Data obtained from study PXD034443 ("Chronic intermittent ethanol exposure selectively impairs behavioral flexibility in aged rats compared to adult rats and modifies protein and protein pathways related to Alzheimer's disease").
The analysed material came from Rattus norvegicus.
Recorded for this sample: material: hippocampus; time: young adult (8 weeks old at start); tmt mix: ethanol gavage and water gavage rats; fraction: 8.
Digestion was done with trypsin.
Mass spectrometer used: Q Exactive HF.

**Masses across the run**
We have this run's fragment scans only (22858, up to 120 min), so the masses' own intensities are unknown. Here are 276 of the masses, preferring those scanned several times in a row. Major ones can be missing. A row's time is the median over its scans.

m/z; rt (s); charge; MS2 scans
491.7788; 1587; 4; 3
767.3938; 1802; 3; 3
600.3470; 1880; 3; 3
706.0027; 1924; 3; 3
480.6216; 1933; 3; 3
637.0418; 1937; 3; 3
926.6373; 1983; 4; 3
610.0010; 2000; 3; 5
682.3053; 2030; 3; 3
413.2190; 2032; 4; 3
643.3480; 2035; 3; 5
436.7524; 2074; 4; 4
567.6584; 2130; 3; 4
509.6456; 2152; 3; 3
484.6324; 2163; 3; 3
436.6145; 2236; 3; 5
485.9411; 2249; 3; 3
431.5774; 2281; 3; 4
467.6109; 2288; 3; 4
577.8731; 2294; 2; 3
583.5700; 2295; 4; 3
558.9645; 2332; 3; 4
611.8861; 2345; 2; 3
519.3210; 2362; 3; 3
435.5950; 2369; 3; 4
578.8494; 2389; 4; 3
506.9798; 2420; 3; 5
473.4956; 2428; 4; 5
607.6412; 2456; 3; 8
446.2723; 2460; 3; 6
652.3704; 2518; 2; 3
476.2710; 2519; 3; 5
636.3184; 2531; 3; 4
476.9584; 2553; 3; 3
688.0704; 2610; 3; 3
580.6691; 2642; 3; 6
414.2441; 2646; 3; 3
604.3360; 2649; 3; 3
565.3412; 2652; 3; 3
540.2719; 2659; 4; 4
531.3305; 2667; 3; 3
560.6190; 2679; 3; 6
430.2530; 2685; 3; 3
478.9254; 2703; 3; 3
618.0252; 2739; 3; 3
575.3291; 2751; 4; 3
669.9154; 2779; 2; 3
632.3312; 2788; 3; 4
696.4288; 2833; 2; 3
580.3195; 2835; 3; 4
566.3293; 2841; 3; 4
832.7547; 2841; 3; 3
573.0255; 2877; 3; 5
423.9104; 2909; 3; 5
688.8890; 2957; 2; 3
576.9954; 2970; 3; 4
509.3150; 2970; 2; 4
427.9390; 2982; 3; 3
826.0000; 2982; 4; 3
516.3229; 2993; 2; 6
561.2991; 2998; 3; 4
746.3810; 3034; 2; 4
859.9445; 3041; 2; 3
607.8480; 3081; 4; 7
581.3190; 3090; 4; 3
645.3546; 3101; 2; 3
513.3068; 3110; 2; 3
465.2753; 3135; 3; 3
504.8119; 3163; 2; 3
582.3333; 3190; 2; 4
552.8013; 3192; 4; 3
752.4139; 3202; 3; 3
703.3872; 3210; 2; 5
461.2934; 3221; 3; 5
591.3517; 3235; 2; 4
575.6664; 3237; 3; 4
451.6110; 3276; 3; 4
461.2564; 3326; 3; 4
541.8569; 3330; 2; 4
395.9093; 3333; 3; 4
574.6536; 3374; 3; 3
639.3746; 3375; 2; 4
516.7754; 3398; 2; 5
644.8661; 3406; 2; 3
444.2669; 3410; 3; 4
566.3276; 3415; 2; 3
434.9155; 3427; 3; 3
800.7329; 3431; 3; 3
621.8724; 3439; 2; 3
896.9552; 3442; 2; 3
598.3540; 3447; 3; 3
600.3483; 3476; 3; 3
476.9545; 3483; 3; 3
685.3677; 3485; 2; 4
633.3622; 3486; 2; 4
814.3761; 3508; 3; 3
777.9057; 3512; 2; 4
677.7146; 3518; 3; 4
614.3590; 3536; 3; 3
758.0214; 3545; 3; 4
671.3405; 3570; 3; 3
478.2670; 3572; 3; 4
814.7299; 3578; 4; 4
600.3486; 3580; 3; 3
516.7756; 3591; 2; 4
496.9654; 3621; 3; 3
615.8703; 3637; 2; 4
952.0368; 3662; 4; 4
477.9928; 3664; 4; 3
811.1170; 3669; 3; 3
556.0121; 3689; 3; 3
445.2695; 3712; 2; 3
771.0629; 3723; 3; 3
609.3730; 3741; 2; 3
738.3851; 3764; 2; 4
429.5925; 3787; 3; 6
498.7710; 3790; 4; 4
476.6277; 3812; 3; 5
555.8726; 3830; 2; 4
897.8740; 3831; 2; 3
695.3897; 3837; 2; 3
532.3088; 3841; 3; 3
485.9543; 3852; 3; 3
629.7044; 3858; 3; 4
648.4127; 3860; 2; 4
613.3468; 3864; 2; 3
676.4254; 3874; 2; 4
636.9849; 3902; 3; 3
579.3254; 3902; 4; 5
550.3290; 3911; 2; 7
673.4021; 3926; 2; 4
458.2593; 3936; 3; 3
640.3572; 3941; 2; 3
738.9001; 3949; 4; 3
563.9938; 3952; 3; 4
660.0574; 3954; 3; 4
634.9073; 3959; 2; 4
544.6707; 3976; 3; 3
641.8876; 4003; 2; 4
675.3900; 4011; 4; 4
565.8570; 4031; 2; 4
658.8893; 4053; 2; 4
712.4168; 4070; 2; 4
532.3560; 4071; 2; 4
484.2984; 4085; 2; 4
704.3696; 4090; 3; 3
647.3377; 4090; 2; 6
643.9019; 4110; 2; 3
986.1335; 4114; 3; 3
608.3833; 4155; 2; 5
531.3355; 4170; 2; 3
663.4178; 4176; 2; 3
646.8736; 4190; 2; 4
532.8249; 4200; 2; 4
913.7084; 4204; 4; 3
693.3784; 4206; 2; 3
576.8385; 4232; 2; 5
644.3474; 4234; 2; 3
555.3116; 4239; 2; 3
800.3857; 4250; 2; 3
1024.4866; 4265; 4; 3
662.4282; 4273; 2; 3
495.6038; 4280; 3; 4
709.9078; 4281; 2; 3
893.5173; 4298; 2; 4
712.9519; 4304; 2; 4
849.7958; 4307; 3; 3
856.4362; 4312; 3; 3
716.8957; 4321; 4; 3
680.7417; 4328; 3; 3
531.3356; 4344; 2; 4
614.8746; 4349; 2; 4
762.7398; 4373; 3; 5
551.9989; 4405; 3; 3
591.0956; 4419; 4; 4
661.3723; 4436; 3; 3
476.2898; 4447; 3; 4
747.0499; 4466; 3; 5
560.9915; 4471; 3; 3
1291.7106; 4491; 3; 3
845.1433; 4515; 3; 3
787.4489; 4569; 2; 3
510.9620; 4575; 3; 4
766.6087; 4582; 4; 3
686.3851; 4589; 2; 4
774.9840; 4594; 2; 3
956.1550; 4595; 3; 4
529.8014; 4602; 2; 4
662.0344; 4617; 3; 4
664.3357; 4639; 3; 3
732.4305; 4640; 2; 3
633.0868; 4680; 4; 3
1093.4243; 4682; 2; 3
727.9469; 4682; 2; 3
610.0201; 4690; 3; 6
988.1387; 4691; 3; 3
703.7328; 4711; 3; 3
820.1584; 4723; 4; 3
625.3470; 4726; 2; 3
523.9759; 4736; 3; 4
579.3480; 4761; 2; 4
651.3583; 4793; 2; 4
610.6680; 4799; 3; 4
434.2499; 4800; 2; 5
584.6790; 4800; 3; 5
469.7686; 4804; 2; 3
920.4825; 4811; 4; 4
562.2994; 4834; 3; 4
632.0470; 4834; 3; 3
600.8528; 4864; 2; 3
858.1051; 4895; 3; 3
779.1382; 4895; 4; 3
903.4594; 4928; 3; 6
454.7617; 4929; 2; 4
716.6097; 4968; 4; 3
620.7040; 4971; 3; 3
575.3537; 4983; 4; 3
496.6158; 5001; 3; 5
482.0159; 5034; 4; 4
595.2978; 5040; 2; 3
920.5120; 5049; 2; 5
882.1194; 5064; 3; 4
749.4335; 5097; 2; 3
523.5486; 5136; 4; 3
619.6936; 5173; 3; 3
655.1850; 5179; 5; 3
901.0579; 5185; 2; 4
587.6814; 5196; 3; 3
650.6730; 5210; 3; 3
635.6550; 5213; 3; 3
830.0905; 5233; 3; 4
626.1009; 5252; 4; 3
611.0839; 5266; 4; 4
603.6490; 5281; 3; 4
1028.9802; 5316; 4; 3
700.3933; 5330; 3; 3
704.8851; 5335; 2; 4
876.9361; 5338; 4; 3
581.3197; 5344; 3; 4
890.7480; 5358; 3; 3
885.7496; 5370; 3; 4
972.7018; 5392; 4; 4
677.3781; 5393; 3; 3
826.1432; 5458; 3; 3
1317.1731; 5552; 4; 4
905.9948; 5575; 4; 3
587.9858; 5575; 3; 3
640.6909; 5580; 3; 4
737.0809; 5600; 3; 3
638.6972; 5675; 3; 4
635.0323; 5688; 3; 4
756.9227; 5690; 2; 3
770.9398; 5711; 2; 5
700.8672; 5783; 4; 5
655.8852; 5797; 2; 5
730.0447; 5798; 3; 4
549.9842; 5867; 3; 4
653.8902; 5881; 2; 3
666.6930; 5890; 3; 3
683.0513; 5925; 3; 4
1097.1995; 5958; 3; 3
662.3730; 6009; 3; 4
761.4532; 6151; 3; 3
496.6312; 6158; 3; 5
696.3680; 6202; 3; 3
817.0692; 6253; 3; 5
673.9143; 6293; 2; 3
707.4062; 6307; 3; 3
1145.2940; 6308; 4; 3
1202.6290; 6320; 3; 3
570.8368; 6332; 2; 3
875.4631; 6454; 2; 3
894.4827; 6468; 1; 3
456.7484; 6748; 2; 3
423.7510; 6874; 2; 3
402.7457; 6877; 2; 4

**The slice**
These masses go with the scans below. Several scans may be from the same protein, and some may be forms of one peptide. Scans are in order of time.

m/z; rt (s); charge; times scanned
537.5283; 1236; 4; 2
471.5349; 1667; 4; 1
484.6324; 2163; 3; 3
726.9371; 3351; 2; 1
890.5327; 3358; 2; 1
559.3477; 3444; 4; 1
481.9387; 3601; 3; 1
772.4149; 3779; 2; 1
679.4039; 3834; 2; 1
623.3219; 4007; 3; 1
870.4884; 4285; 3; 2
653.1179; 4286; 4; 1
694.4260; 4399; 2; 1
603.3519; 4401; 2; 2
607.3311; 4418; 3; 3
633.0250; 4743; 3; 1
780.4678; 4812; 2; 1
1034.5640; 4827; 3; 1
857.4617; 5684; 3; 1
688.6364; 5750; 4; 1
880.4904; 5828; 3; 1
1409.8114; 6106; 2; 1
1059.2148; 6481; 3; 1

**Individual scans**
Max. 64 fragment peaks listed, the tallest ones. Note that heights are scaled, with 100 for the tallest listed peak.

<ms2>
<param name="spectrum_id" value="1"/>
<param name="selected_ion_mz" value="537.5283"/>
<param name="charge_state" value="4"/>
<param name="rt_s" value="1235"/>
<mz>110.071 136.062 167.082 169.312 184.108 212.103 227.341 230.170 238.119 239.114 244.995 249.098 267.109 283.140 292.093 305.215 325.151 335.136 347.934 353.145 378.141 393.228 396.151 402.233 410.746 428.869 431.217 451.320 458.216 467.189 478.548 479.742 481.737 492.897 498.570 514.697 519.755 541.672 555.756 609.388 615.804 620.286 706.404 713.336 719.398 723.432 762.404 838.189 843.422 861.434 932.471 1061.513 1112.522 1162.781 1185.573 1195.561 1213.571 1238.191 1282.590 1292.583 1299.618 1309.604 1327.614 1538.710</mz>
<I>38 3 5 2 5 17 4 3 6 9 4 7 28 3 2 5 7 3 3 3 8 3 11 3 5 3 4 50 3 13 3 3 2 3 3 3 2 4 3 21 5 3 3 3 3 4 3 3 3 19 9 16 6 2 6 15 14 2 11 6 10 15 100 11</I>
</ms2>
Annotation:
m/z 110.07: H immonium
m/z 184.11: int. NP-28
m/z 212.10: int. NP
m/z 239.11: a2
m/z 249.10: b2-18
m/z 267.11: b2
m/z 283.14: int. PNA
m/z 305.22: whole tag
m/z 378.14: b3-18
m/z 396.15: b3
m/z 402.23: y5-17^2+
m/z 410.75: y5^2+
m/z 451.32: y1
m/z 467.19: b4
m/z 609.39: y3
m/z 706.40: y4-17
m/z 723.43: y4
m/z 1112.52: b10
m/z 1185.57: a11
m/z 1195.56: b11-18
m/z 1213.57: b11
m/z 1299.62: a12
m/z 1309.60: b12-18
m/z 1327.61: b12
m/z 1538.71: b14
Best hit: HEEAPGHRPTTNPNASK(tmtpro)
Confidence: 0.99
Protein: Cysteine and glycine-rich protein 1 (Csrp1, P47875)

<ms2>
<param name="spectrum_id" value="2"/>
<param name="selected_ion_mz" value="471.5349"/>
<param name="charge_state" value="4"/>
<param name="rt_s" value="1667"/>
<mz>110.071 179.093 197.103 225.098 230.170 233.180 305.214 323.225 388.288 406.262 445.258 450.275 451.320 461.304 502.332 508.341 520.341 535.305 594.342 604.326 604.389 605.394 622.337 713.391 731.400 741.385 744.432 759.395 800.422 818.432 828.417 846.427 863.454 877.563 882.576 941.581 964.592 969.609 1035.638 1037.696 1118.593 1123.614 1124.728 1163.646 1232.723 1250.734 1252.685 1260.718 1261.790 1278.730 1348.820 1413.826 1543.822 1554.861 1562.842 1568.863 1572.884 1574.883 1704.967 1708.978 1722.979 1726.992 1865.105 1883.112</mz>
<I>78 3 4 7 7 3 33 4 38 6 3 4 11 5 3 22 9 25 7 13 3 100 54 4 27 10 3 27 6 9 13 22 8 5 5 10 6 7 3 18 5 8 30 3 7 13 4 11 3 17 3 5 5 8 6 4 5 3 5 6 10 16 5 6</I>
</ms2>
Annotation:
m/z 110.07: H immonium
m/z 197.10: int. SH-28
m/z 225.10: int. SH
m/z 305.21: whole tag
m/z 406.26: b1
m/z 450.28: y7^3+
m/z 451.32: y1
m/z 502.33: int. SK(tmtpro)-18
m/z 508.34: y2
m/z 520.34: int. SK(tmtpro)
m/z 535.31: b2
m/z 594.34: a3
m/z 604.33: b3-18
m/z 605.39: y3
m/z 622.34: b3
m/z 731.40: a4
m/z 741.39: b4-18
m/z 744.43: int. SHSK(tmtpro)
m/z 759.40: b4
m/z 818.43: a5
m/z 828.42: b5-18
m/z 846.43: b5
m/z 1037.70: y4
m/z 1124.73: y5
m/z 1250.73: a6
m/z 1260.72: b6-18
m/z 1261.79: y6
m/z 1278.73: b6
m/z 1348.82: y7
m/z 1883.11: precursor
Best hit: (tmtpro)-TESHSK(tmtpro)PGK(tmtpro)
Confidence: 0.99
Protein: Synaptosomal-associated protein 47 (Snap47, Q6P6S0)

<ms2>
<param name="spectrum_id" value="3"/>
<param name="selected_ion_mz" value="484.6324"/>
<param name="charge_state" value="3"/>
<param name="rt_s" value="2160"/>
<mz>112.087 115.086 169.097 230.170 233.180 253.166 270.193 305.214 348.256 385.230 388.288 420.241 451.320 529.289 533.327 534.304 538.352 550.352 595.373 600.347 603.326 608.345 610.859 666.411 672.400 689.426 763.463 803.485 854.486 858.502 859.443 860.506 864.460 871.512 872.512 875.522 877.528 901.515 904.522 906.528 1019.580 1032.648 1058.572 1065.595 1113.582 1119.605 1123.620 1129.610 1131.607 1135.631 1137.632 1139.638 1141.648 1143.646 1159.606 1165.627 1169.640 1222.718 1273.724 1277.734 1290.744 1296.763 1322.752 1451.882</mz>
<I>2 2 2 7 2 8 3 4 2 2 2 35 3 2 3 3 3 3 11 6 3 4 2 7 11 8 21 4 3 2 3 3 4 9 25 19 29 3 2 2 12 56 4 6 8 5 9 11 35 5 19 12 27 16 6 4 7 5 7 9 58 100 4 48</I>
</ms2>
Annotation:
m/z 112.09: R-17 immonium
m/z 305.21: whole tag
m/z 385.23: b4-17^2+
m/z 420.24: b1
m/z 451.32: y1
m/z 533.33: b2
m/z 538.35: y2
m/z 595.37: y3
m/z 666.41: y4
m/z 672.40: b3-17
m/z 689.43: b3
m/z 763.46: y5
m/z 1032.65: y7
m/z 1451.88: precursor
Best hit: (tmtpro)-DLRPAGSK(tmtpro)
Confidence: 0.99
Protein: Very-long-chain enoyl-CoA reductase (Tecr, Q64232)

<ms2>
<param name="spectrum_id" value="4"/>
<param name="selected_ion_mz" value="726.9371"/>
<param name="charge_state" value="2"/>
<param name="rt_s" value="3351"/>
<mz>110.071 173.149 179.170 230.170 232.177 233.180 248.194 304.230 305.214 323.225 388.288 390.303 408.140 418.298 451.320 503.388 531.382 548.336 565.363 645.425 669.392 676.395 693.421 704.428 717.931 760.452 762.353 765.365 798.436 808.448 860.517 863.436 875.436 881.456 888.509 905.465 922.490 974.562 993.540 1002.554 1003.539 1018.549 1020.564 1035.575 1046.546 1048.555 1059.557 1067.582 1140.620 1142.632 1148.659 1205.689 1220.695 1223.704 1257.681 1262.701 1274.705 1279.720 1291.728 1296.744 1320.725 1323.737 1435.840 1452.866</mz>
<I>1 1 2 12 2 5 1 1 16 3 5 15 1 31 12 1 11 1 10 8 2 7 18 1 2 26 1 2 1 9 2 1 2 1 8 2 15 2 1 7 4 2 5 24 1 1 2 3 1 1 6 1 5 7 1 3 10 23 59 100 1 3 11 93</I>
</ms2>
Annotation:
m/z 305.21: whole tag
m/z 390.30: a1
m/z 418.30: b1
m/z 451.32: y1
m/z 503.39: a2
m/z 531.38: b2
m/z 548.34: y2-17
m/z 565.36: y2
m/z 645.43: b3
m/z 676.40: y3-17
m/z 693.42: y3
m/z 717.93: precursor-18^2+
m/z 760.45: b4
m/z 808.45: y4
m/z 860.52: a5
m/z 888.51: b5
m/z 905.47: y5-17
m/z 922.49: y5
m/z 974.56: a6
m/z 1002.55: b6
m/z 1018.55: y6-17
m/z 1035.58: y6
m/z 1452.87: precursor
Best hit: (tmtpro)-ILNDQNK(tmtpro)
Confidence: 0.99
Protein: Kinectin 1 (Ktn1, A0A8I6A4W2)

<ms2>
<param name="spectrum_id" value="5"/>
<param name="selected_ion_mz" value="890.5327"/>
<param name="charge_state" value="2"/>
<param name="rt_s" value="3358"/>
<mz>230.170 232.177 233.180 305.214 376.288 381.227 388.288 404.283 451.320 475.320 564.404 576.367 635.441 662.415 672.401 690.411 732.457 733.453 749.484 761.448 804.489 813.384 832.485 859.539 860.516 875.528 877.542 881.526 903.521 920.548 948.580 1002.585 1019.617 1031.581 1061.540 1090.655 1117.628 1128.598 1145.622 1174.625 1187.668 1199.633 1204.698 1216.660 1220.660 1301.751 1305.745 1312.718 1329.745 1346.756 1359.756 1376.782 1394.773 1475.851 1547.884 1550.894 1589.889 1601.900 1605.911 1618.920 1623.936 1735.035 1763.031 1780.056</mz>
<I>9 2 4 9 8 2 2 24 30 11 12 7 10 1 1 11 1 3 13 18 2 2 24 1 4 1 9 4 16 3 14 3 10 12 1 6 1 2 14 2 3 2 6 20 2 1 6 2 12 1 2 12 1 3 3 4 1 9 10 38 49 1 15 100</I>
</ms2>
Annotation:
m/z 305.21: whole tag
m/z 376.29: a1
m/z 404.28: b1
m/z 451.32: y1
m/z 475.32: b2
m/z 564.40: y2
m/z 576.37: b3
m/z 635.44: y3
m/z 662.42: a4
m/z 672.40: b4-18
m/z 690.41: b4
m/z 732.46: y4-17
m/z 733.45: a5
m/z 749.48: y4
m/z 761.45: b5
m/z 804.49: a6
m/z 832.49: b6
m/z 860.52: y5-17
m/z 875.53: a7
m/z 877.54: y5
m/z 881.53: precursor-18^2+
m/z 903.52: b7
m/z 948.58: y6
m/z 1002.59: y7-17
m/z 1019.62: y7
m/z 1031.58: b8
m/z 1090.66: y8
m/z 1117.63: a9
m/z 1128.60: b9-17
m/z 1145.62: b9
m/z 1187.67: y9-17
m/z 1199.63: b10-17
m/z 1204.70: y9
m/z 1216.66: b10
m/z 1301.75: a11
m/z 1305.75: y10
m/z 1312.72: b11-17
m/z 1329.75: b11
m/z 1359.76: y11-17
m/z 1376.78: y11
m/z 1780.06: precursor
Best hit: (tmtpro)-VATNAAAQNAIK(tmtpro)
Confidence: 0.99
Protein: Talin 2 (Tln2, D3ZA84)

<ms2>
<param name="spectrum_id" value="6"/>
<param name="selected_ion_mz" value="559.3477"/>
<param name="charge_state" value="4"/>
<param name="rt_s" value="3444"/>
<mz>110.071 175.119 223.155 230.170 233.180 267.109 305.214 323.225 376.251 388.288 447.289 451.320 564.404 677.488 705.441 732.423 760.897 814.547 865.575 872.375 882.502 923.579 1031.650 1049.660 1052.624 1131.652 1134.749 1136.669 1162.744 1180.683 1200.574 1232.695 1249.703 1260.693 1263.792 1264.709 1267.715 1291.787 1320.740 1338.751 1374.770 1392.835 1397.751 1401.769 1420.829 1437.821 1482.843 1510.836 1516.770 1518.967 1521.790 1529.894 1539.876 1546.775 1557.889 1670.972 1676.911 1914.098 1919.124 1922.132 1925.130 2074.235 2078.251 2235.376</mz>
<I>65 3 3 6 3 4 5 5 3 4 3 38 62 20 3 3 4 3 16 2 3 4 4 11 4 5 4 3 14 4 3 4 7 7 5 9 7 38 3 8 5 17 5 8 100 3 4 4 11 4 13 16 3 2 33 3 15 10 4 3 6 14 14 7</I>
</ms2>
Annotation:
m/z 110.07: H immonium
m/z 267.11: int. EH
m/z 305.21: whole tag
m/z 451.32: y1
m/z 564.40: y2
m/z 677.49: y3
m/z 814.55: y4
m/z 865.58: b2
m/z 1031.65: b4-18
m/z 1049.66: b4
m/z 1134.75: a5
m/z 1162.74: b5
m/z 1263.79: a6
m/z 1291.79: b6
m/z 1392.84: a7
m/z 1420.83: b7
m/z 1529.89: a8
m/z 1539.88: b8-18
m/z 1557.89: b8
m/z 1670.97: b9
Best hit: (tmtpro)-QK(tmtpro)PSLEEHIIK(tmtpro)
Confidence: 0.99
Protein: Kinectin 1 (Ktn1, A0A8I6A4W2)

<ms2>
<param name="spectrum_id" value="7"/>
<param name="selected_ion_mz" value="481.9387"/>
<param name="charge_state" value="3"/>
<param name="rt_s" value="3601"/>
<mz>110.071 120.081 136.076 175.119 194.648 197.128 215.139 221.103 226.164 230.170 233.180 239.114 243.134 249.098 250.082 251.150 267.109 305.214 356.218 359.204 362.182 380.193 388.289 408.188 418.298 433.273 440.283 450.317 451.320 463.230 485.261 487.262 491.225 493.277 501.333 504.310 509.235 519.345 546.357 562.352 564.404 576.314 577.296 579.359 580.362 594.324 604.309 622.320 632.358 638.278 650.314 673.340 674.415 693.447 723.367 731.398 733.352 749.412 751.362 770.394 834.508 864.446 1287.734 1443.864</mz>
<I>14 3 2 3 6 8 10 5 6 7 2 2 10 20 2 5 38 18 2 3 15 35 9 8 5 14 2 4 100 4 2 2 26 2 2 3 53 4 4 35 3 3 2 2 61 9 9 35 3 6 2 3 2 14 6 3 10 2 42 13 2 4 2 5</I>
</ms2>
Annotation:
m/z 110.07: H immonium
m/z 215.14: int. LE-28
m/z 226.16: y1^2+
m/z 239.11: a2
m/z 243.13: int. LE
m/z 249.10: b2-18
m/z 251.15: int. HL
m/z 267.11: b2
m/z 305.21: whole tag
m/z 356.22: int. LEI
m/z 362.18: b3-18
m/z 380.19: b3
m/z 451.32: y1
m/z 485.26: int. LEIE
m/z 491.23: b4-18
m/z 493.28: int. HLEI
m/z 509.24: b4
m/z 562.35: y2-18
m/z 580.36: y2
m/z 594.32: a5
m/z 604.31: b5-18
m/z 622.32: b5
m/z 693.45: y3
m/z 723.37: a6
m/z 733.35: b6-18
m/z 751.36: b6
m/z 864.45: b7
Best hit: EHLEIELEK(tmtpro)
Confidence: 0.99
Protein: Kinectin 1 (Ktn1, A0A8I6A4W2)

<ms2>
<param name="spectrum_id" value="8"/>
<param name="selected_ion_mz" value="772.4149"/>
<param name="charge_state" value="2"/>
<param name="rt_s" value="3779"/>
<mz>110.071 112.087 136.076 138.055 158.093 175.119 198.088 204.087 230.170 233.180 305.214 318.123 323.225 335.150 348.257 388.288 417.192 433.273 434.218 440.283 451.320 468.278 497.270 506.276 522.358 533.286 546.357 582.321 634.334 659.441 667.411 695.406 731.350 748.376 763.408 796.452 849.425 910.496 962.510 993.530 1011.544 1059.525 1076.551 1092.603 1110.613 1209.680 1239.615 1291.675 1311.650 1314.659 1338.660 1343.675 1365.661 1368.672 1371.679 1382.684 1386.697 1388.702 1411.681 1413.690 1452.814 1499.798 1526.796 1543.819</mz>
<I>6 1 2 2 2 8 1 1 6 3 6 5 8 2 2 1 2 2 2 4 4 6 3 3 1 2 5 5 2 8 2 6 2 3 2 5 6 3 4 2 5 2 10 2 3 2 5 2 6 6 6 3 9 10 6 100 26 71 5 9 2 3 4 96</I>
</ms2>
Annotation:
m/z 112.09: R-17 immonium
m/z 136.08: Y immonium
m/z 158.09: y1-17
m/z 175.12: y1
m/z 305.21: whole tag
m/z 318.12: y2-17
m/z 335.15: y2
m/z 417.19: y3-17
m/z 434.22: y3
m/z 440.28: a1
m/z 468.28: b1
m/z 533.29: y4
m/z 582.32: b2
m/z 634.33: y5
m/z 667.41: a3
m/z 695.41: b3
m/z 731.35: y6-17
m/z 748.38: y6
m/z 763.41: precursor-18^2+
m/z 796.45: b4
m/z 849.43: y7
m/z 910.50: b5
m/z 962.51: y8
m/z 993.53: b6-18
m/z 1011.54: b6
m/z 1059.53: y9-17
m/z 1076.55: y9
m/z 1092.60: b7-18
m/z 1110.61: b7
m/z 1209.68: b8
m/z 1543.82: precursor
Best hit: (tmtpro)-YNLTNTVVC(cam)R
Confidence: 0.99
Protein: Oxysterol-binding protein (Osbpl11, A6IRL8)

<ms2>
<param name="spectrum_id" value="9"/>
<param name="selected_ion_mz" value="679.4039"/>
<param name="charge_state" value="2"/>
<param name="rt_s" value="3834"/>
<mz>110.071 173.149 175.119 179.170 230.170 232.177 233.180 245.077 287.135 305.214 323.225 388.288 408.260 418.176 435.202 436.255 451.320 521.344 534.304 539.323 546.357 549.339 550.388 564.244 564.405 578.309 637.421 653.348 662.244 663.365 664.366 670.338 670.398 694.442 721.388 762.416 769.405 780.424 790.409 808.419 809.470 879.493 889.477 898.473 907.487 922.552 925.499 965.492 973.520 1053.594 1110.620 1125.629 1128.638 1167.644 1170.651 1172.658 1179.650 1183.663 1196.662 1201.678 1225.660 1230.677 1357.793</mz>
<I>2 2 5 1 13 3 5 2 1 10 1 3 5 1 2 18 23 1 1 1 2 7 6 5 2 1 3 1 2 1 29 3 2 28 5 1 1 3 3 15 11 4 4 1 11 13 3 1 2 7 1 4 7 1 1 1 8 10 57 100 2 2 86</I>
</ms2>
Annotation:
m/z 305.21: whole tag
m/z 408.26: a1
m/z 436.26: b1
m/z 451.32: y1
m/z 521.34: a2
m/z 549.34: b2
m/z 550.39: y2
m/z 637.42: y3
m/z 664.37: b3
m/z 670.40: precursor-18^2+
m/z 694.44: y4
m/z 721.39: b4
m/z 780.42: a5
m/z 790.41: b5-18
m/z 808.42: b5
m/z 809.47: y5
m/z 879.49: a6
m/z 889.48: b6-18
m/z 907.49: b6
m/z 922.55: y6
m/z 1357.79: precursor
Best hit: (tmtpro)-MLDGSVK(tmtpro)
Confidence: 0.99
Protein: Talin 2 (Tln2, D3ZA84)

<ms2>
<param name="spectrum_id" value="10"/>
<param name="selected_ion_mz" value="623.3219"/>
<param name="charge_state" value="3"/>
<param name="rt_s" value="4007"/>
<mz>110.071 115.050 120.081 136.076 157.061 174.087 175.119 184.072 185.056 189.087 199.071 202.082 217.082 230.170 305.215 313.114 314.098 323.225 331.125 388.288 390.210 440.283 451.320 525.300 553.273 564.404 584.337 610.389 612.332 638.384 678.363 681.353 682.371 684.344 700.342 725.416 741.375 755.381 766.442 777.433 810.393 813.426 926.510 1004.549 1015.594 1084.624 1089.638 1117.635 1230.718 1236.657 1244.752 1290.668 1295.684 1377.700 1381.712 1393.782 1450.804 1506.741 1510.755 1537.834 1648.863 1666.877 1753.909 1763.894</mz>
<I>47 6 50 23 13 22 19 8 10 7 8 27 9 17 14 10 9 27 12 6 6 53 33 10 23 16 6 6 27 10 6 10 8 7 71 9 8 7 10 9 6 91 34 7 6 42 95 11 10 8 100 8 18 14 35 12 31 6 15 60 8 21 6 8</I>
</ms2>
Annotation:
m/z 120.08: F immonium
m/z 136.08: Y immonium
m/z 175.12: y1
m/z 305.22: whole tag
m/z 390.21: y3
m/z 553.27: y4
m/z 700.34: y5
m/z 813.43: y6
m/z 926.51: y7
Best hit: (tmtpro)-NSESGYILFYQSR
Confidence: 0.99
Protein: Ubiquitin carboxyl-terminal hydrolase 46 (Usp46, F1M625) (or a close relative)

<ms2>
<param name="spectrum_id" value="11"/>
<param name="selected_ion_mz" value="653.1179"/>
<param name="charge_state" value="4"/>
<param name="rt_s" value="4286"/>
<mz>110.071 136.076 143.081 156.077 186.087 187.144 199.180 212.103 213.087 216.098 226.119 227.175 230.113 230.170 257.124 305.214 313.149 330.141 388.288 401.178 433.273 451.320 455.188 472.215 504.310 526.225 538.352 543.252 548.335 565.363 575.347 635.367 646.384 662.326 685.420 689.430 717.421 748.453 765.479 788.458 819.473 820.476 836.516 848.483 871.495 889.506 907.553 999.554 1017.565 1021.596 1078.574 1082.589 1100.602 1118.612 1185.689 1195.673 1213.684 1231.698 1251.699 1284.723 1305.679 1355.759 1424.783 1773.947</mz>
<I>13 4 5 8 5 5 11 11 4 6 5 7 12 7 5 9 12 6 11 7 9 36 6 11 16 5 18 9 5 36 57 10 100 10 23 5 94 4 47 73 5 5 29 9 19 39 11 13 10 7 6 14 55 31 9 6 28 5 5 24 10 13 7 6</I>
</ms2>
Annotation:
m/z 143.08: int. AA
m/z 186.09: int. NA
m/z 212.10: int. TQ-18
m/z 216.10: int. SQ
m/z 230.11: int. TQ
m/z 257.12: int. NAA
m/z 305.21: whole tag
m/z 330.14: int. SQN
m/z 401.18: int. ASQN
m/z 433.27: b1
m/z 451.32: y1
m/z 504.31: b2
m/z 548.34: y2-17
m/z 565.36: y2
m/z 575.35: b3
m/z 635.37: y3-17
m/z 646.38: b4
m/z 689.43: a5
m/z 717.42: b5
m/z 748.45: y4-17
m/z 765.48: y4
m/z 788.46: b6
m/z 836.52: y5
m/z 871.50: b7-18
m/z 889.51: b7
m/z 907.55: y6
m/z 999.55: b8-18
m/z 1017.57: b8
m/z 1021.60: y7
m/z 1100.60: b9-18
m/z 1118.61: b9
m/z 1213.68: b10-18
m/z 1231.70: b10
m/z 1284.72: b11-18
m/z 1355.76: b12-18
m/z 1773.95: b16
Best hit: (tmtpro)-QAAAAATQTIAASQNAAISNK(tmtpro)
Confidence: 0.99
Protein: Talin 2 (Tln2, D3ZA84)

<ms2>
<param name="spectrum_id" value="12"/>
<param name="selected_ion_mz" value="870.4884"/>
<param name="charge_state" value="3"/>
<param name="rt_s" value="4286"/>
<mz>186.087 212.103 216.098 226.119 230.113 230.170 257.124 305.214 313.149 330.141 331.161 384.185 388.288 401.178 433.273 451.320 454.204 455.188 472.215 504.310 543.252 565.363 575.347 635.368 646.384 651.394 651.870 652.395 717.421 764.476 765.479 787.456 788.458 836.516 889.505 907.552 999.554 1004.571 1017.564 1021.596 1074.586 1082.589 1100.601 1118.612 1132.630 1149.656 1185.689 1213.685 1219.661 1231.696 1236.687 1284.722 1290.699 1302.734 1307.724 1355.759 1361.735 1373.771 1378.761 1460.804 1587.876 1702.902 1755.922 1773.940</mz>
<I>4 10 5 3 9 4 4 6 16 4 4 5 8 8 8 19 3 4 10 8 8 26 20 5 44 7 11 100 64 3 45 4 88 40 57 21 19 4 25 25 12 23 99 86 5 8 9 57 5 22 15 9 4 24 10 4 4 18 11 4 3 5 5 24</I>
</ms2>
Same neutral mass as scan 11, in a different charge state and at about the same time. The peaks in common include that scan's b10, b16, y1, y2, y4, y5, y6 and y7.
Annotation:
m/z 186.09: int. NA
m/z 212.10: int. TQ-18
m/z 216.10: int. SQ
m/z 230.11: int. TQ
m/z 257.12: int. NAA
m/z 305.21: whole tag
m/z 313.15: int. TQT-18
m/z 330.14: int. SQN
m/z 331.16: int. TQT
m/z 401.18: int. ASQN
m/z 433.27: b1
m/z 451.32: y1
m/z 504.31: b2
m/z 565.36: y2
m/z 575.35: b3
m/z 635.37: y3-17
m/z 646.38: b4
m/z 652.40: y3
m/z 717.42: b5
m/z 765.48: y4
m/z 788.46: b6
m/z 836.52: y5
m/z 889.51: b7
m/z 907.55: y6
m/z 999.55: b8-18
m/z 1004.57: y7-17
m/z 1017.56: b8
m/z 1021.60: y7
m/z 1100.60: b9-18
m/z 1118.61: b9
m/z 1132.63: y8-17
m/z 1149.66: y8
m/z 1213.69: b10-18
m/z 1219.66: y9-17
m/z 1231.70: b10
m/z 1236.69: y9
m/z 1284.72: b11-18
m/z 1290.70: y10-17
m/z 1302.73: b11
m/z 1307.72: y10
m/z 1355.76: b12-18
m/z 1361.74: y11-17
m/z 1373.77: b12
m/z 1378.76: y11
m/z 1460.80: b13
m/z 1702.90: b15
m/z 1755.92: b16-18
m/z 1773.94: b16
Best hit: (tmtpro)-QAAAAATQTIAASQNAAISNK(tmtpro)
Confidence: 0.99
Protein: Talin 2 (Tln2, D3ZA84)

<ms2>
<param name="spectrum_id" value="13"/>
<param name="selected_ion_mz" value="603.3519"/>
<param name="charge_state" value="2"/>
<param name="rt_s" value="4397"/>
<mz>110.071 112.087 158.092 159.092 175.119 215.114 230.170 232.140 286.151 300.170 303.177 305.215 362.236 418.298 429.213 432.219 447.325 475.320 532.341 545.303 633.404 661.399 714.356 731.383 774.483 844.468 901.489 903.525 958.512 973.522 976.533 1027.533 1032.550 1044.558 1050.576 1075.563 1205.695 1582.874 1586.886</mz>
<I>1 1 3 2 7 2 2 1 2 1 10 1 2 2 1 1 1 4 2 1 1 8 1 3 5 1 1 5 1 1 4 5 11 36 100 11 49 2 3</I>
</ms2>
Annotation:
m/z 112.09: R-17 immonium
m/z 158.09: y1-17
m/z 159.09: W immonium
m/z 175.12: y1
m/z 215.11: y2-17
m/z 232.14: y2
m/z 286.15: y3-17
m/z 303.18: y3
m/z 305.22: whole tag
m/z 362.24: b1
m/z 429.21: int. WLE
m/z 432.22: y4
m/z 447.33: a2
m/z 475.32: b2
m/z 545.30: y5
m/z 633.40: a3
m/z 661.40: b3
m/z 714.36: y6-17
m/z 731.38: y6
m/z 774.48: b4
m/z 844.47: y7
m/z 903.53: b5
m/z 1205.70: precursor
Best hit: (tmtpro)-GIWLEAGR
Confidence: 0.99
Protein: Talin 2 (Tln2, D3ZA84)

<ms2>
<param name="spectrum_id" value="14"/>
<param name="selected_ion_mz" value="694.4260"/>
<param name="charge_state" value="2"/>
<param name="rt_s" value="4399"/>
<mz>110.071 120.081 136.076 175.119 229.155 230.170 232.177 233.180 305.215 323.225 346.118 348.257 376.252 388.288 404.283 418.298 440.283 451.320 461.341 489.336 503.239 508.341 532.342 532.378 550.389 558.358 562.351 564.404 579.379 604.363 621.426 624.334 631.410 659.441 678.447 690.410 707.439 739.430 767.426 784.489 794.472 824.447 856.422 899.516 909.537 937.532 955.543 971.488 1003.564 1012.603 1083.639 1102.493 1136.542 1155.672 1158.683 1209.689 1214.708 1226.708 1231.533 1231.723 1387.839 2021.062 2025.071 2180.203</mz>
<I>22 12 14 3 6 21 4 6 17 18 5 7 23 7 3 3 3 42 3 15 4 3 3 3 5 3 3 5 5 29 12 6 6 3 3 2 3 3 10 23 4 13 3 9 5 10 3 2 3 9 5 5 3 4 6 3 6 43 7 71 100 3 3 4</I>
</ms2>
Annotation:
m/z 136.08: Y immonium
m/z 305.22: whole tag
m/z 348.26: a1
m/z 376.25: b1
m/z 451.32: y1
m/z 461.34: a2
m/z 489.34: b2
m/z 564.40: y2
m/z 604.36: b3
m/z 621.43: y3
m/z 739.43: a4
m/z 767.43: b4
m/z 784.49: y4
m/z 824.45: b5
m/z 899.52: y5
m/z 909.54: a6
m/z 937.53: b6
m/z 1012.60: y6
m/z 1387.84: precursor
Best hit: (tmtpro)-ALDYGLK(tmtpro)
Confidence: 0.35
Next best: (tmtpro)-ALDYGIK(tmtpro) - 0.30; (tmtpro)-AIDYGIK(tmtpro) - 0.30
Protein: Ras-related protein Rab-8A (Rab8a, P35280) (or a close relative)

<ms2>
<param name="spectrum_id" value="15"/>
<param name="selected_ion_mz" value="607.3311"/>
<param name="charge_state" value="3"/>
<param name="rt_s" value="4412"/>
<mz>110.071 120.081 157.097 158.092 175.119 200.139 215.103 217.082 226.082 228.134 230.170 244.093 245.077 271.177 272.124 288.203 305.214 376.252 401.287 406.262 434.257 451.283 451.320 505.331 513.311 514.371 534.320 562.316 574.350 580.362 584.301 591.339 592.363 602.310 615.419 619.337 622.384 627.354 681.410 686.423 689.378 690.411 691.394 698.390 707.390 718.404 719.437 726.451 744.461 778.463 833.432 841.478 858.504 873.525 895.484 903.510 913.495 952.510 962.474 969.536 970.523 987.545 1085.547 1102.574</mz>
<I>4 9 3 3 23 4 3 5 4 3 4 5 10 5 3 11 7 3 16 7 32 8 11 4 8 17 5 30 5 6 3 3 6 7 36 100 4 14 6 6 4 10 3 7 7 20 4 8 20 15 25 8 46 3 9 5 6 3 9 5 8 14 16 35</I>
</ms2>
Annotation:
m/z 157.10: int. GV
m/z 158.09: y1-17
m/z 175.12: y1
m/z 215.10: int. VD
m/z 217.08: int. DE-28
m/z 226.08: int. EN-18
m/z 244.09: int. EN
m/z 245.08: int. DE
m/z 271.18: y2-17
m/z 272.12: int. GVD
m/z 288.20: y2
m/z 305.21: whole tag
m/z 401.29: y3
m/z 406.26: a1
m/z 434.26: b1
m/z 514.37: y4
m/z 534.32: a2
m/z 562.32: b2
m/z 591.34: a3
m/z 602.31: b3-17
m/z 615.42: y5
m/z 619.34: b3
m/z 690.41: a4
m/z 718.40: b4
m/z 726.45: y6-18
m/z 744.46: y6
m/z 833.43: b5
m/z 841.48: y7-17
m/z 858.50: y7
m/z 962.47: b6
m/z 969.54: y8-18
m/z 970.52: y8-17
m/z 987.55: y8
m/z 1085.55: y9-17
m/z 1102.57: y9
Best hit: (tmtpro)-EQGVDENETLLLR
Confidence: 0.99
Protein: Talin 2 (Tln2, D3ZA84)

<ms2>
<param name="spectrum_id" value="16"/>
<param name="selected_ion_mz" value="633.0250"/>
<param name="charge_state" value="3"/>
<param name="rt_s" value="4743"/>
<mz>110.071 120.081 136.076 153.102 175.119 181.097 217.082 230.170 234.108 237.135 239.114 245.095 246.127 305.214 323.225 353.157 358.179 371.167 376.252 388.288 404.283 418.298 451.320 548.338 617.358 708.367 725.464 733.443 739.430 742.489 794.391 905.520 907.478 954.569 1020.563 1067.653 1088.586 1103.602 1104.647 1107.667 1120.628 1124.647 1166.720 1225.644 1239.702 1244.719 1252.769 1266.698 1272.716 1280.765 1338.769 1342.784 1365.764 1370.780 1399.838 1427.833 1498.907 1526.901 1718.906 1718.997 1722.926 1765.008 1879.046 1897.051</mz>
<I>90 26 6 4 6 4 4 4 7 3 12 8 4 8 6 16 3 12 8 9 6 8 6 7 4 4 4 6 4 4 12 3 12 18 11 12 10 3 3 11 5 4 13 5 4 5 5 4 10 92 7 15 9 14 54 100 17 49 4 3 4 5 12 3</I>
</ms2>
Annotation:
m/z 110.07: H immonium
m/z 120.08: F immonium
m/z 217.08: y2-17
m/z 234.11: y2
m/z 237.14: int. VH
m/z 239.11: int. HT
m/z 305.21: whole tag
m/z 353.16: y3-18
m/z 371.17: y3
m/z 376.25: b1
m/z 725.46: b4-17
m/z 742.49: b4
m/z 954.57: b6
m/z 1067.65: b7
m/z 1166.72: b8
m/z 1252.77: a9
m/z 1280.77: b9
m/z 1399.84: a10
m/z 1427.83: b10
m/z 1498.91: a11
m/z 1526.90: b11
m/z 1765.01: b13
m/z 1897.05: precursor
Best hit: (tmtpro)-APIRPDIVNFVHTN
Confidence: 0.99
Protein: Large ribosomal subunit protein uL4 (Rpl4, P50878)

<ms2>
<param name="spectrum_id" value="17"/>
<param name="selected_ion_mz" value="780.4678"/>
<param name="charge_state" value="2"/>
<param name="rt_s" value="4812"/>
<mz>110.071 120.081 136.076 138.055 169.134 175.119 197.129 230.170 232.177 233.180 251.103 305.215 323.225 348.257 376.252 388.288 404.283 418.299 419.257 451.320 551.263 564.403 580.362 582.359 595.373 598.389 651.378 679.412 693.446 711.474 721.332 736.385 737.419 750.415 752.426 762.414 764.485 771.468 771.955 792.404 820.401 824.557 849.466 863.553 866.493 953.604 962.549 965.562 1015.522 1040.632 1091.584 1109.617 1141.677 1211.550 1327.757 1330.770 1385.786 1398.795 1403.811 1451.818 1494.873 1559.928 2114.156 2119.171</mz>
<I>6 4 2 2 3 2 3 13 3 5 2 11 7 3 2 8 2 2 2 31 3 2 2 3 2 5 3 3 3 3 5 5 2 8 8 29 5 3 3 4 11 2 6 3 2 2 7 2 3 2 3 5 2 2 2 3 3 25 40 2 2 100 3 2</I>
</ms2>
Annotation:
m/z 120.08: F immonium
m/z 305.22: whole tag
m/z 419.26: b1
m/z 451.32: y1
m/z 598.39: y2
m/z 711.47: y3
m/z 736.39: b4
m/z 771.47: precursor-18^2+
m/z 771.96: precursor-17^2+
m/z 824.56: y4
m/z 849.47: b5
m/z 953.60: y5
m/z 962.55: b6
m/z 1040.63: y6
m/z 1109.62: b7
m/z 1141.68: y7
m/z 1559.93: precursor
Best hit: (tmtpro)-NTSELLFK(tmtpro)
Confidence: 0.99
Protein: Oxidoreductase NAD-binding domain-containing protein 1 (Oxnad1, A6KFX2)

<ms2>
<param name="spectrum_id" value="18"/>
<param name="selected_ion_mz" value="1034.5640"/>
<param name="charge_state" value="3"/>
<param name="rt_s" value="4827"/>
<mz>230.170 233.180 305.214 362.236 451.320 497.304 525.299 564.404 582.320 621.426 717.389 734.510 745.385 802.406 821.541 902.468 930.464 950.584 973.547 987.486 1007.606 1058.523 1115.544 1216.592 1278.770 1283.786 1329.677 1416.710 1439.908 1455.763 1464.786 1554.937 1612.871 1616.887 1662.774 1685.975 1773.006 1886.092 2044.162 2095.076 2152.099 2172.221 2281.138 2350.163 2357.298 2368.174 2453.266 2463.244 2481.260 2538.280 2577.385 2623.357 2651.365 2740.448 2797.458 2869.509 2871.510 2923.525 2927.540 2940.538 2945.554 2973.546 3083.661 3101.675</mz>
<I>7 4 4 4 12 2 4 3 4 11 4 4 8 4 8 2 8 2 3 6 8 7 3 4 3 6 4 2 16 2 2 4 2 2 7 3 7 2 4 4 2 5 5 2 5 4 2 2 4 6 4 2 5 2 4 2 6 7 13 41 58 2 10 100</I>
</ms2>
Annotation:
m/z 305.21: whole tag
m/z 362.24: b1
m/z 451.32: y1
m/z 497.30: a2
m/z 525.30: b2
m/z 564.40: y2
m/z 582.32: b3
m/z 621.43: y3
m/z 717.39: a4
m/z 734.51: y4
m/z 745.39: b4
m/z 802.41: b5
m/z 821.54: y5
m/z 902.47: a6
m/z 930.46: b6
m/z 950.58: y6
m/z 987.49: b7
m/z 1007.61: y7
m/z 1058.52: b8
m/z 1115.54: b9
m/z 1216.59: b10
m/z 1329.68: b11
m/z 1416.71: b12
m/z 1439.91: y8
m/z 1554.94: y9
m/z 1662.77: b14
m/z 1685.98: y10
m/z 1773.01: y11
m/z 1886.09: y12
m/z 2044.16: y14
m/z 2095.08: b15
m/z 2152.10: b16
m/z 2172.22: y16
m/z 2281.14: b17
m/z 2350.16: b18-18
m/z 2357.30: y18
m/z 2368.17: b18
m/z 2453.27: a19
m/z 2463.24: b19-18
m/z 2481.26: b19
m/z 2538.28: b20
m/z 2577.39: y20
m/z 2623.36: a21
m/z 2651.37: b21
m/z 2740.45: y21
m/z 3101.68: precursor
Best hit: (tmtpro)-GYGYGQGAGTLSMDK(tmtpro)GESLGIK(tmtpro)
Confidence: 0.99
Protein: Cysteine and glycine-rich protein 1 (Csrp1, P47875)

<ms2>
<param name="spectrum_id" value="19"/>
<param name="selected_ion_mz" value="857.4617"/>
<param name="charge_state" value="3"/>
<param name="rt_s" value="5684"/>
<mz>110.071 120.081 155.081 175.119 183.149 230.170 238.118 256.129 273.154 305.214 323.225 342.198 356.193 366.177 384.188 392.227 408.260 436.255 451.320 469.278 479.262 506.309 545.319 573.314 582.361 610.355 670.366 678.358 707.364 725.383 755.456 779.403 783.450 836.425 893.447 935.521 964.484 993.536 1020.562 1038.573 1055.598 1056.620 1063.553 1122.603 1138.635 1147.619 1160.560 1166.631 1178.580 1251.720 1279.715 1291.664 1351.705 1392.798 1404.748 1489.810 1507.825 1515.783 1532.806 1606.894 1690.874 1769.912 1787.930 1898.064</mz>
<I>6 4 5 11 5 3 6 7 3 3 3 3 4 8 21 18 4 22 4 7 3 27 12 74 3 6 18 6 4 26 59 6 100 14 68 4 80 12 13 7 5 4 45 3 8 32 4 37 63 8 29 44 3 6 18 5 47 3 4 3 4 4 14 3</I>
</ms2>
Annotation:
m/z 110.07: H immonium
m/z 120.08: F immonium
m/z 155.08: int. PG
m/z 175.12: y1
m/z 238.12: int. PGT-18
m/z 256.13: int. PGT
m/z 305.21: whole tag
m/z 384.19: int. PGTQ
m/z 392.23: b4^2+
m/z 408.26: a1
m/z 436.26: b1
m/z 506.31: y4
m/z 545.32: a2
m/z 573.31: b2
m/z 610.36: int. PGTQLL
m/z 670.37: b3
m/z 678.36: y6
m/z 755.46: a4
m/z 779.40: y7
m/z 783.45: b4
m/z 836.43: y8
m/z 893.45: y9
m/z 964.48: y10
m/z 1020.56: b7-18
m/z 1038.57: b7
m/z 1063.55: y11
m/z 1138.64: a8
m/z 1160.56: y12-18
m/z 1166.63: b8
m/z 1178.58: y12
m/z 1251.72: a9
m/z 1279.72: b9
m/z 1291.66: y13
m/z 1392.80: b10
m/z 1404.75: y14
m/z 1489.81: b11-18
m/z 1507.83: b11
m/z 1515.78: y15-17
m/z 1532.81: y15
m/z 1606.89: b12
m/z 1690.87: y17
m/z 1769.91: y18-18
m/z 1787.93: y18
Best hit: (tmtpro)-MHPLPGTQLLDVAGGTGDIAFR
Confidence: 0.99
Protein: 2-methoxy-6-polyprenyl-1,4-benzoquinol methylase, mitochondrial (Coq5, Q4G064)

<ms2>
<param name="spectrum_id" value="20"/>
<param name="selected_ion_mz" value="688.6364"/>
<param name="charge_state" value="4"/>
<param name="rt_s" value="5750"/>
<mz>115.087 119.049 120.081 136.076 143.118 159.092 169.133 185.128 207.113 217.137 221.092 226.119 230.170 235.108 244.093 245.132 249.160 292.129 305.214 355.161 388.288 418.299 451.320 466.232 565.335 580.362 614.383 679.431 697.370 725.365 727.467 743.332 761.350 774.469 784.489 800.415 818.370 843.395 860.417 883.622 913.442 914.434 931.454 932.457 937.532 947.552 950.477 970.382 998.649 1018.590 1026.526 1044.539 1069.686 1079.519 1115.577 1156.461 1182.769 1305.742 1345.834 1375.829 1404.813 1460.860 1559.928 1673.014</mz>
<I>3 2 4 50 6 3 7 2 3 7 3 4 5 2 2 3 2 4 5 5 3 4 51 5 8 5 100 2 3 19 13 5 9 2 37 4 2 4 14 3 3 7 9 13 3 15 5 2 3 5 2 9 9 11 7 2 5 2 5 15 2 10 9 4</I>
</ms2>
Annotation:
m/z 136.08: Y immonium
m/z 305.21: whole tag
m/z 355.16: int. PQE
m/z 418.30: b1
m/z 451.32: y1
m/z 565.34: b2
m/z 697.37: a3
m/z 725.37: b3
m/z 883.62: y2
m/z 932.46: b5-18
m/z 950.48: b5
m/z 998.65: y3
m/z 1069.69: y4
m/z 1079.52: b6
m/z 1182.77: y5
m/z 1345.83: y6
m/z 1460.86: y7
m/z 1559.93: y8
m/z 1673.01: y9
Best hit: (tmtpro)-LM(ox)C(cam)PQEIVDYIADK(tmtpro)K(tmtpro)
Confidence: 0.99
Protein: Acyl carrier protein (Ndufab1, A6I8V9)

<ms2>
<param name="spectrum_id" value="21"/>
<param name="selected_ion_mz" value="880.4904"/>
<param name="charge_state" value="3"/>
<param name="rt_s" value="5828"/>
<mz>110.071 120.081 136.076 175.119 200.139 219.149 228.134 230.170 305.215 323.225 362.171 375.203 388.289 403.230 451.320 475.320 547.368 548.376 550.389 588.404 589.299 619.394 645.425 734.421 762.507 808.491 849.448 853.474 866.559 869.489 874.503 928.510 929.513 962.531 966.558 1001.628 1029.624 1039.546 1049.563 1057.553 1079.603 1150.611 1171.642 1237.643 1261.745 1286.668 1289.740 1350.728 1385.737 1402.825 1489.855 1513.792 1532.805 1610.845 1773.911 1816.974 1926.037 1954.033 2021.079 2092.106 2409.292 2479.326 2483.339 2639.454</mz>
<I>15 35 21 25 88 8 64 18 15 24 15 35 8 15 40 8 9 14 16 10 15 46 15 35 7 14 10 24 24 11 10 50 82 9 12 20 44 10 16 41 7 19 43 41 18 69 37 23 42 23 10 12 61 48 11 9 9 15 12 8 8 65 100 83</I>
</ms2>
Annotation:
m/z 120.08: F immonium
m/z 136.08: Y immonium
m/z 175.12: y1
m/z 305.22: whole tag
m/z 619.39: y5
m/z 734.42: y6
m/z 849.45: y7
m/z 866.56: b2
m/z 962.53: y8
m/z 1001.63: a3
m/z 1029.62: b3
m/z 1049.56: y9
m/z 1150.61: y10
m/z 1237.64: y11
m/z 1261.75: a5
m/z 1289.74: b5
m/z 1350.73: y12
m/z 1402.83: b6
m/z 1489.86: b7
m/z 1513.79: y13
m/z 1610.85: y14
m/z 1773.91: y15
m/z 2021.08: b12
m/z 2092.11: b13
m/z 2639.45: precursor
Best hit: (tmtpro)-K(tmtpro)EYPYLSTSLDDAFLLR
Confidence: 0.99
Protein: Similar to 3110080A02Rik protein (Predicted) (Ttpal, A6JX39)

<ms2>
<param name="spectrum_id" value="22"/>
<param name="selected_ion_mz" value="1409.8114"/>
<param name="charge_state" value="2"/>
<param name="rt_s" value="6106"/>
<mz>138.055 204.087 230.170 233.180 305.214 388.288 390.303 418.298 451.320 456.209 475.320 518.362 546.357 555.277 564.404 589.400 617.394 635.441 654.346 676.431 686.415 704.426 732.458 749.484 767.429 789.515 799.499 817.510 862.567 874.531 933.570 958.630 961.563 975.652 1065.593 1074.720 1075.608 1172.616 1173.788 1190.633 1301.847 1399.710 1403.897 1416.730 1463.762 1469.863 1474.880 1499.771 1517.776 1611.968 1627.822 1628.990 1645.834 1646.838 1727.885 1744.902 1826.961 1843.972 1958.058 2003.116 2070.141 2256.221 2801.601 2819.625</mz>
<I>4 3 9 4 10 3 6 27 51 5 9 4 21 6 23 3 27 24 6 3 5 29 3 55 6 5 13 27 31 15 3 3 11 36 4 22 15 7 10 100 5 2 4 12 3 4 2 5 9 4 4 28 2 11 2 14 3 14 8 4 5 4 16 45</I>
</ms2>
Annotation:
m/z 305.21: whole tag
m/z 390.30: a1
m/z 418.30: b1
m/z 451.32: y1
m/z 456.21: int. PETQ
m/z 475.32: b2
m/z 518.36: a3
m/z 546.36: b3
m/z 555.28: int. PETQV
m/z 564.40: y2
m/z 589.40: a4
m/z 617.39: b4
m/z 635.44: y3
m/z 654.35: int. PETQVV
m/z 676.43: a5
m/z 686.42: b5-18
m/z 704.43: b5
m/z 732.46: y4-17
m/z 749.48: y4
m/z 789.52: a6
m/z 799.50: b6-18
m/z 817.51: b6
m/z 862.57: y5
m/z 874.53: b7
m/z 933.57: a8
m/z 958.63: y6-17
m/z 961.56: b8
m/z 975.65: y6
m/z 1074.72: y7
m/z 1075.61: b9
m/z 1172.62: b10-18
m/z 1173.79: y8
m/z 1190.63: b10
m/z 1301.85: y9
m/z 1399.71: b12-17
m/z 1416.73: b12
m/z 1499.77: b13-18
m/z 1517.78: b13
m/z 1611.97: y12-17
m/z 1627.82: b14-18
m/z 1628.99: y12
m/z 1645.83: b14
m/z 1727.89: b15-17
m/z 1744.90: b15
m/z 1826.96: b16-17
m/z 1843.97: b16
m/z 2070.14: b18
m/z 2256.22: y19-17
Best hit: (tmtpro)-LGAASLGSNDPETQVVLINAIK(tmtpro)
Confidence: 0.99
Protein: Talin 2 (Tln2, D3ZA84)

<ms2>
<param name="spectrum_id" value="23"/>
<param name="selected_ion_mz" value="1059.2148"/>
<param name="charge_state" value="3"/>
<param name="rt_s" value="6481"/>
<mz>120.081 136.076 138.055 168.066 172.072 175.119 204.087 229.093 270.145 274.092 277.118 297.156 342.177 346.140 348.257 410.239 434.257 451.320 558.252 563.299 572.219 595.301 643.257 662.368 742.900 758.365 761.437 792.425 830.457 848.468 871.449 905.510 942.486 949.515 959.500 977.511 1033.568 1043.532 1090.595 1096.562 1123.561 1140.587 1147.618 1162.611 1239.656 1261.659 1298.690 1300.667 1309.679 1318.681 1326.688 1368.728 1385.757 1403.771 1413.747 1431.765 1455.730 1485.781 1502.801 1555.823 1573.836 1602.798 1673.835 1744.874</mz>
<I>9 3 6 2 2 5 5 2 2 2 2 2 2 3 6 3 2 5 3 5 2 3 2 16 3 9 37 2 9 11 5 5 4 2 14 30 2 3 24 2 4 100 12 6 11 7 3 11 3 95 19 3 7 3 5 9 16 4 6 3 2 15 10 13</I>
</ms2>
Annotation:
m/z 120.08: F immonium
m/z 136.08: Y immonium
m/z 172.07: int. GN
m/z 175.12: y1
m/z 229.09: int. GNG
m/z 270.15: int. PTA
m/z 277.12: int. FE
m/z 342.18: int. LGNG
m/z 434.26: b1
m/z 563.30: b2
m/z 595.30: y4
m/z 662.37: b3
m/z 758.37: y5
m/z 761.44: b4
m/z 830.46: b5-18
m/z 848.47: b5
m/z 871.45: y6
m/z 942.49: y7
m/z 949.52: a6
m/z 959.50: b6-18
m/z 977.51: b6
m/z 1043.53: y8
m/z 1090.60: b7
m/z 1123.56: y9-17
m/z 1140.59: y9
m/z 1147.62: b8
m/z 1239.66: y10
m/z 1261.66: b9
m/z 1300.67: b10-18
m/z 1318.68: b10
m/z 1326.69: y11
m/z 1403.77: a11
m/z 1413.75: b11-18
m/z 1431.77: b11
m/z 1455.73: y12
m/z 1485.78: b12-17
m/z 1502.80: b12
m/z 1555.82: b13-18
m/z 1573.84: b13
m/z 1602.80: y13
m/z 1673.84: y14
m/z 1744.87: y15
Best hit: (tmtpro)-EEVVSELGNGIAAFESVPTAIYC(cam)FLR
Confidence: 0.99
Protein: ADP-ribosylhydrolase ARH3 (Adprs, F7FP45)

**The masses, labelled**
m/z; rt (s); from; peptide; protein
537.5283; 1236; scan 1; HEEAPGHRPTTNPNASK(tmtpro); Csrp1
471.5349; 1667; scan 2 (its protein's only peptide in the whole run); (tmtpro)-TESHSK(tmtpro)PGK(tmtpro); Snap47 (rests on one peptide)
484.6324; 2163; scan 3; (tmtpro)-DLRPAGSK(tmtpro); Tecr
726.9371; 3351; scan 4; (tmtpro)-ILNDQNK(tmtpro); Ktn1
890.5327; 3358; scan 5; (tmtpro)-VATNAAAQNAIK(tmtpro); Tln2
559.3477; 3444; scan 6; (tmtpro)-QK(tmtpro)PSLEEHIIK(tmtpro); Ktn1
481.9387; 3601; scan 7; EHLEIELEK(tmtpro); Ktn1
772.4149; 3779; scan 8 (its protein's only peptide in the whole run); (tmtpro)-YNLTNTVVC(cam)R; Osbpl11 (rests on one peptide)
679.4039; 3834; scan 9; (tmtpro)-MLDGSVK(tmtpro); Tln2
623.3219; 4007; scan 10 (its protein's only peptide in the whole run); (tmtpro)-NSESGYILFYQSR; Usp46 (or a close relative) (rests on one peptide)
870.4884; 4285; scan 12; (tmtpro)-QAAAAATQTIAASQNAAISNK(tmtpro); Tln2
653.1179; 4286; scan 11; (tmtpro)-QAAAAATQTIAASQNAAISNK(tmtpro); Tln2
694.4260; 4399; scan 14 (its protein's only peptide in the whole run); (tmtpro)-ALDYGLK(tmtpro) (I or L uncertain); Rab8a (or a close relative) (rests on one peptide)
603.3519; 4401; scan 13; (tmtpro)-GIWLEAGR; Tln2
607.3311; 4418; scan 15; (tmtpro)-EQGVDENETLLLR; Tln2
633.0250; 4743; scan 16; (tmtpro)-APIRPDIVNFVHTN; Rpl4
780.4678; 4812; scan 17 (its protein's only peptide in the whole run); (tmtpro)-NTSELLFK(tmtpro); Oxnad1 (rests on one peptide)
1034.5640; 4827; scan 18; (tmtpro)-GYGYGQGAGTLSMDK(tmtpro)GESLGIK(tmtpro); Csrp1
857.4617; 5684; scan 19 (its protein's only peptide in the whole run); (tmtpro)-MHPLPGTQLLDVAGGTGDIAFR; Coq5 (rests on one peptide)
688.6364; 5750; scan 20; (tmtpro)-LM(ox)C(cam)PQEIVDYIADK(tmtpro)K(tmtpro); Ndufab1
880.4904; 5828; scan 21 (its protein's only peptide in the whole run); (tmtpro)-K(tmtpro)EYPYLSTSLDDAFLLR; Ttpal (rests on one peptide)
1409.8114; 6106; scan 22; (tmtpro)-LGAASLGSNDPETQVVLINAIK(tmtpro); Tln2
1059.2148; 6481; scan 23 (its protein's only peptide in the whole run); (tmtpro)-EEVVSELGNGIAAFESVPTAIYC(cam)FLR; Adprs (rests on one peptide)

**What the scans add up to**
- Scans 1 and 18: 2 peptides of Cysteine and glycine-rich protein 1 (Csrp1, P47875). These scans cover residues 70-108 of its 193 residues.
- Scans 4, 6 and 7: 3 peptides of Kinectin 1 (Ktn1, A0A8I6A4W2). These scans cover residues 121-131, 704-710 and 1181-1189 of its 1325 residues.
- Scans 5, 9, 11, 12, 13, 15 and 22: 6 peptides of Talin 2 (Tln2, D3ZA84). These scans cover residues 63-70, 96-102, 186-198, 904-915, 928-948 and 2067-2088 of its 2559 residues.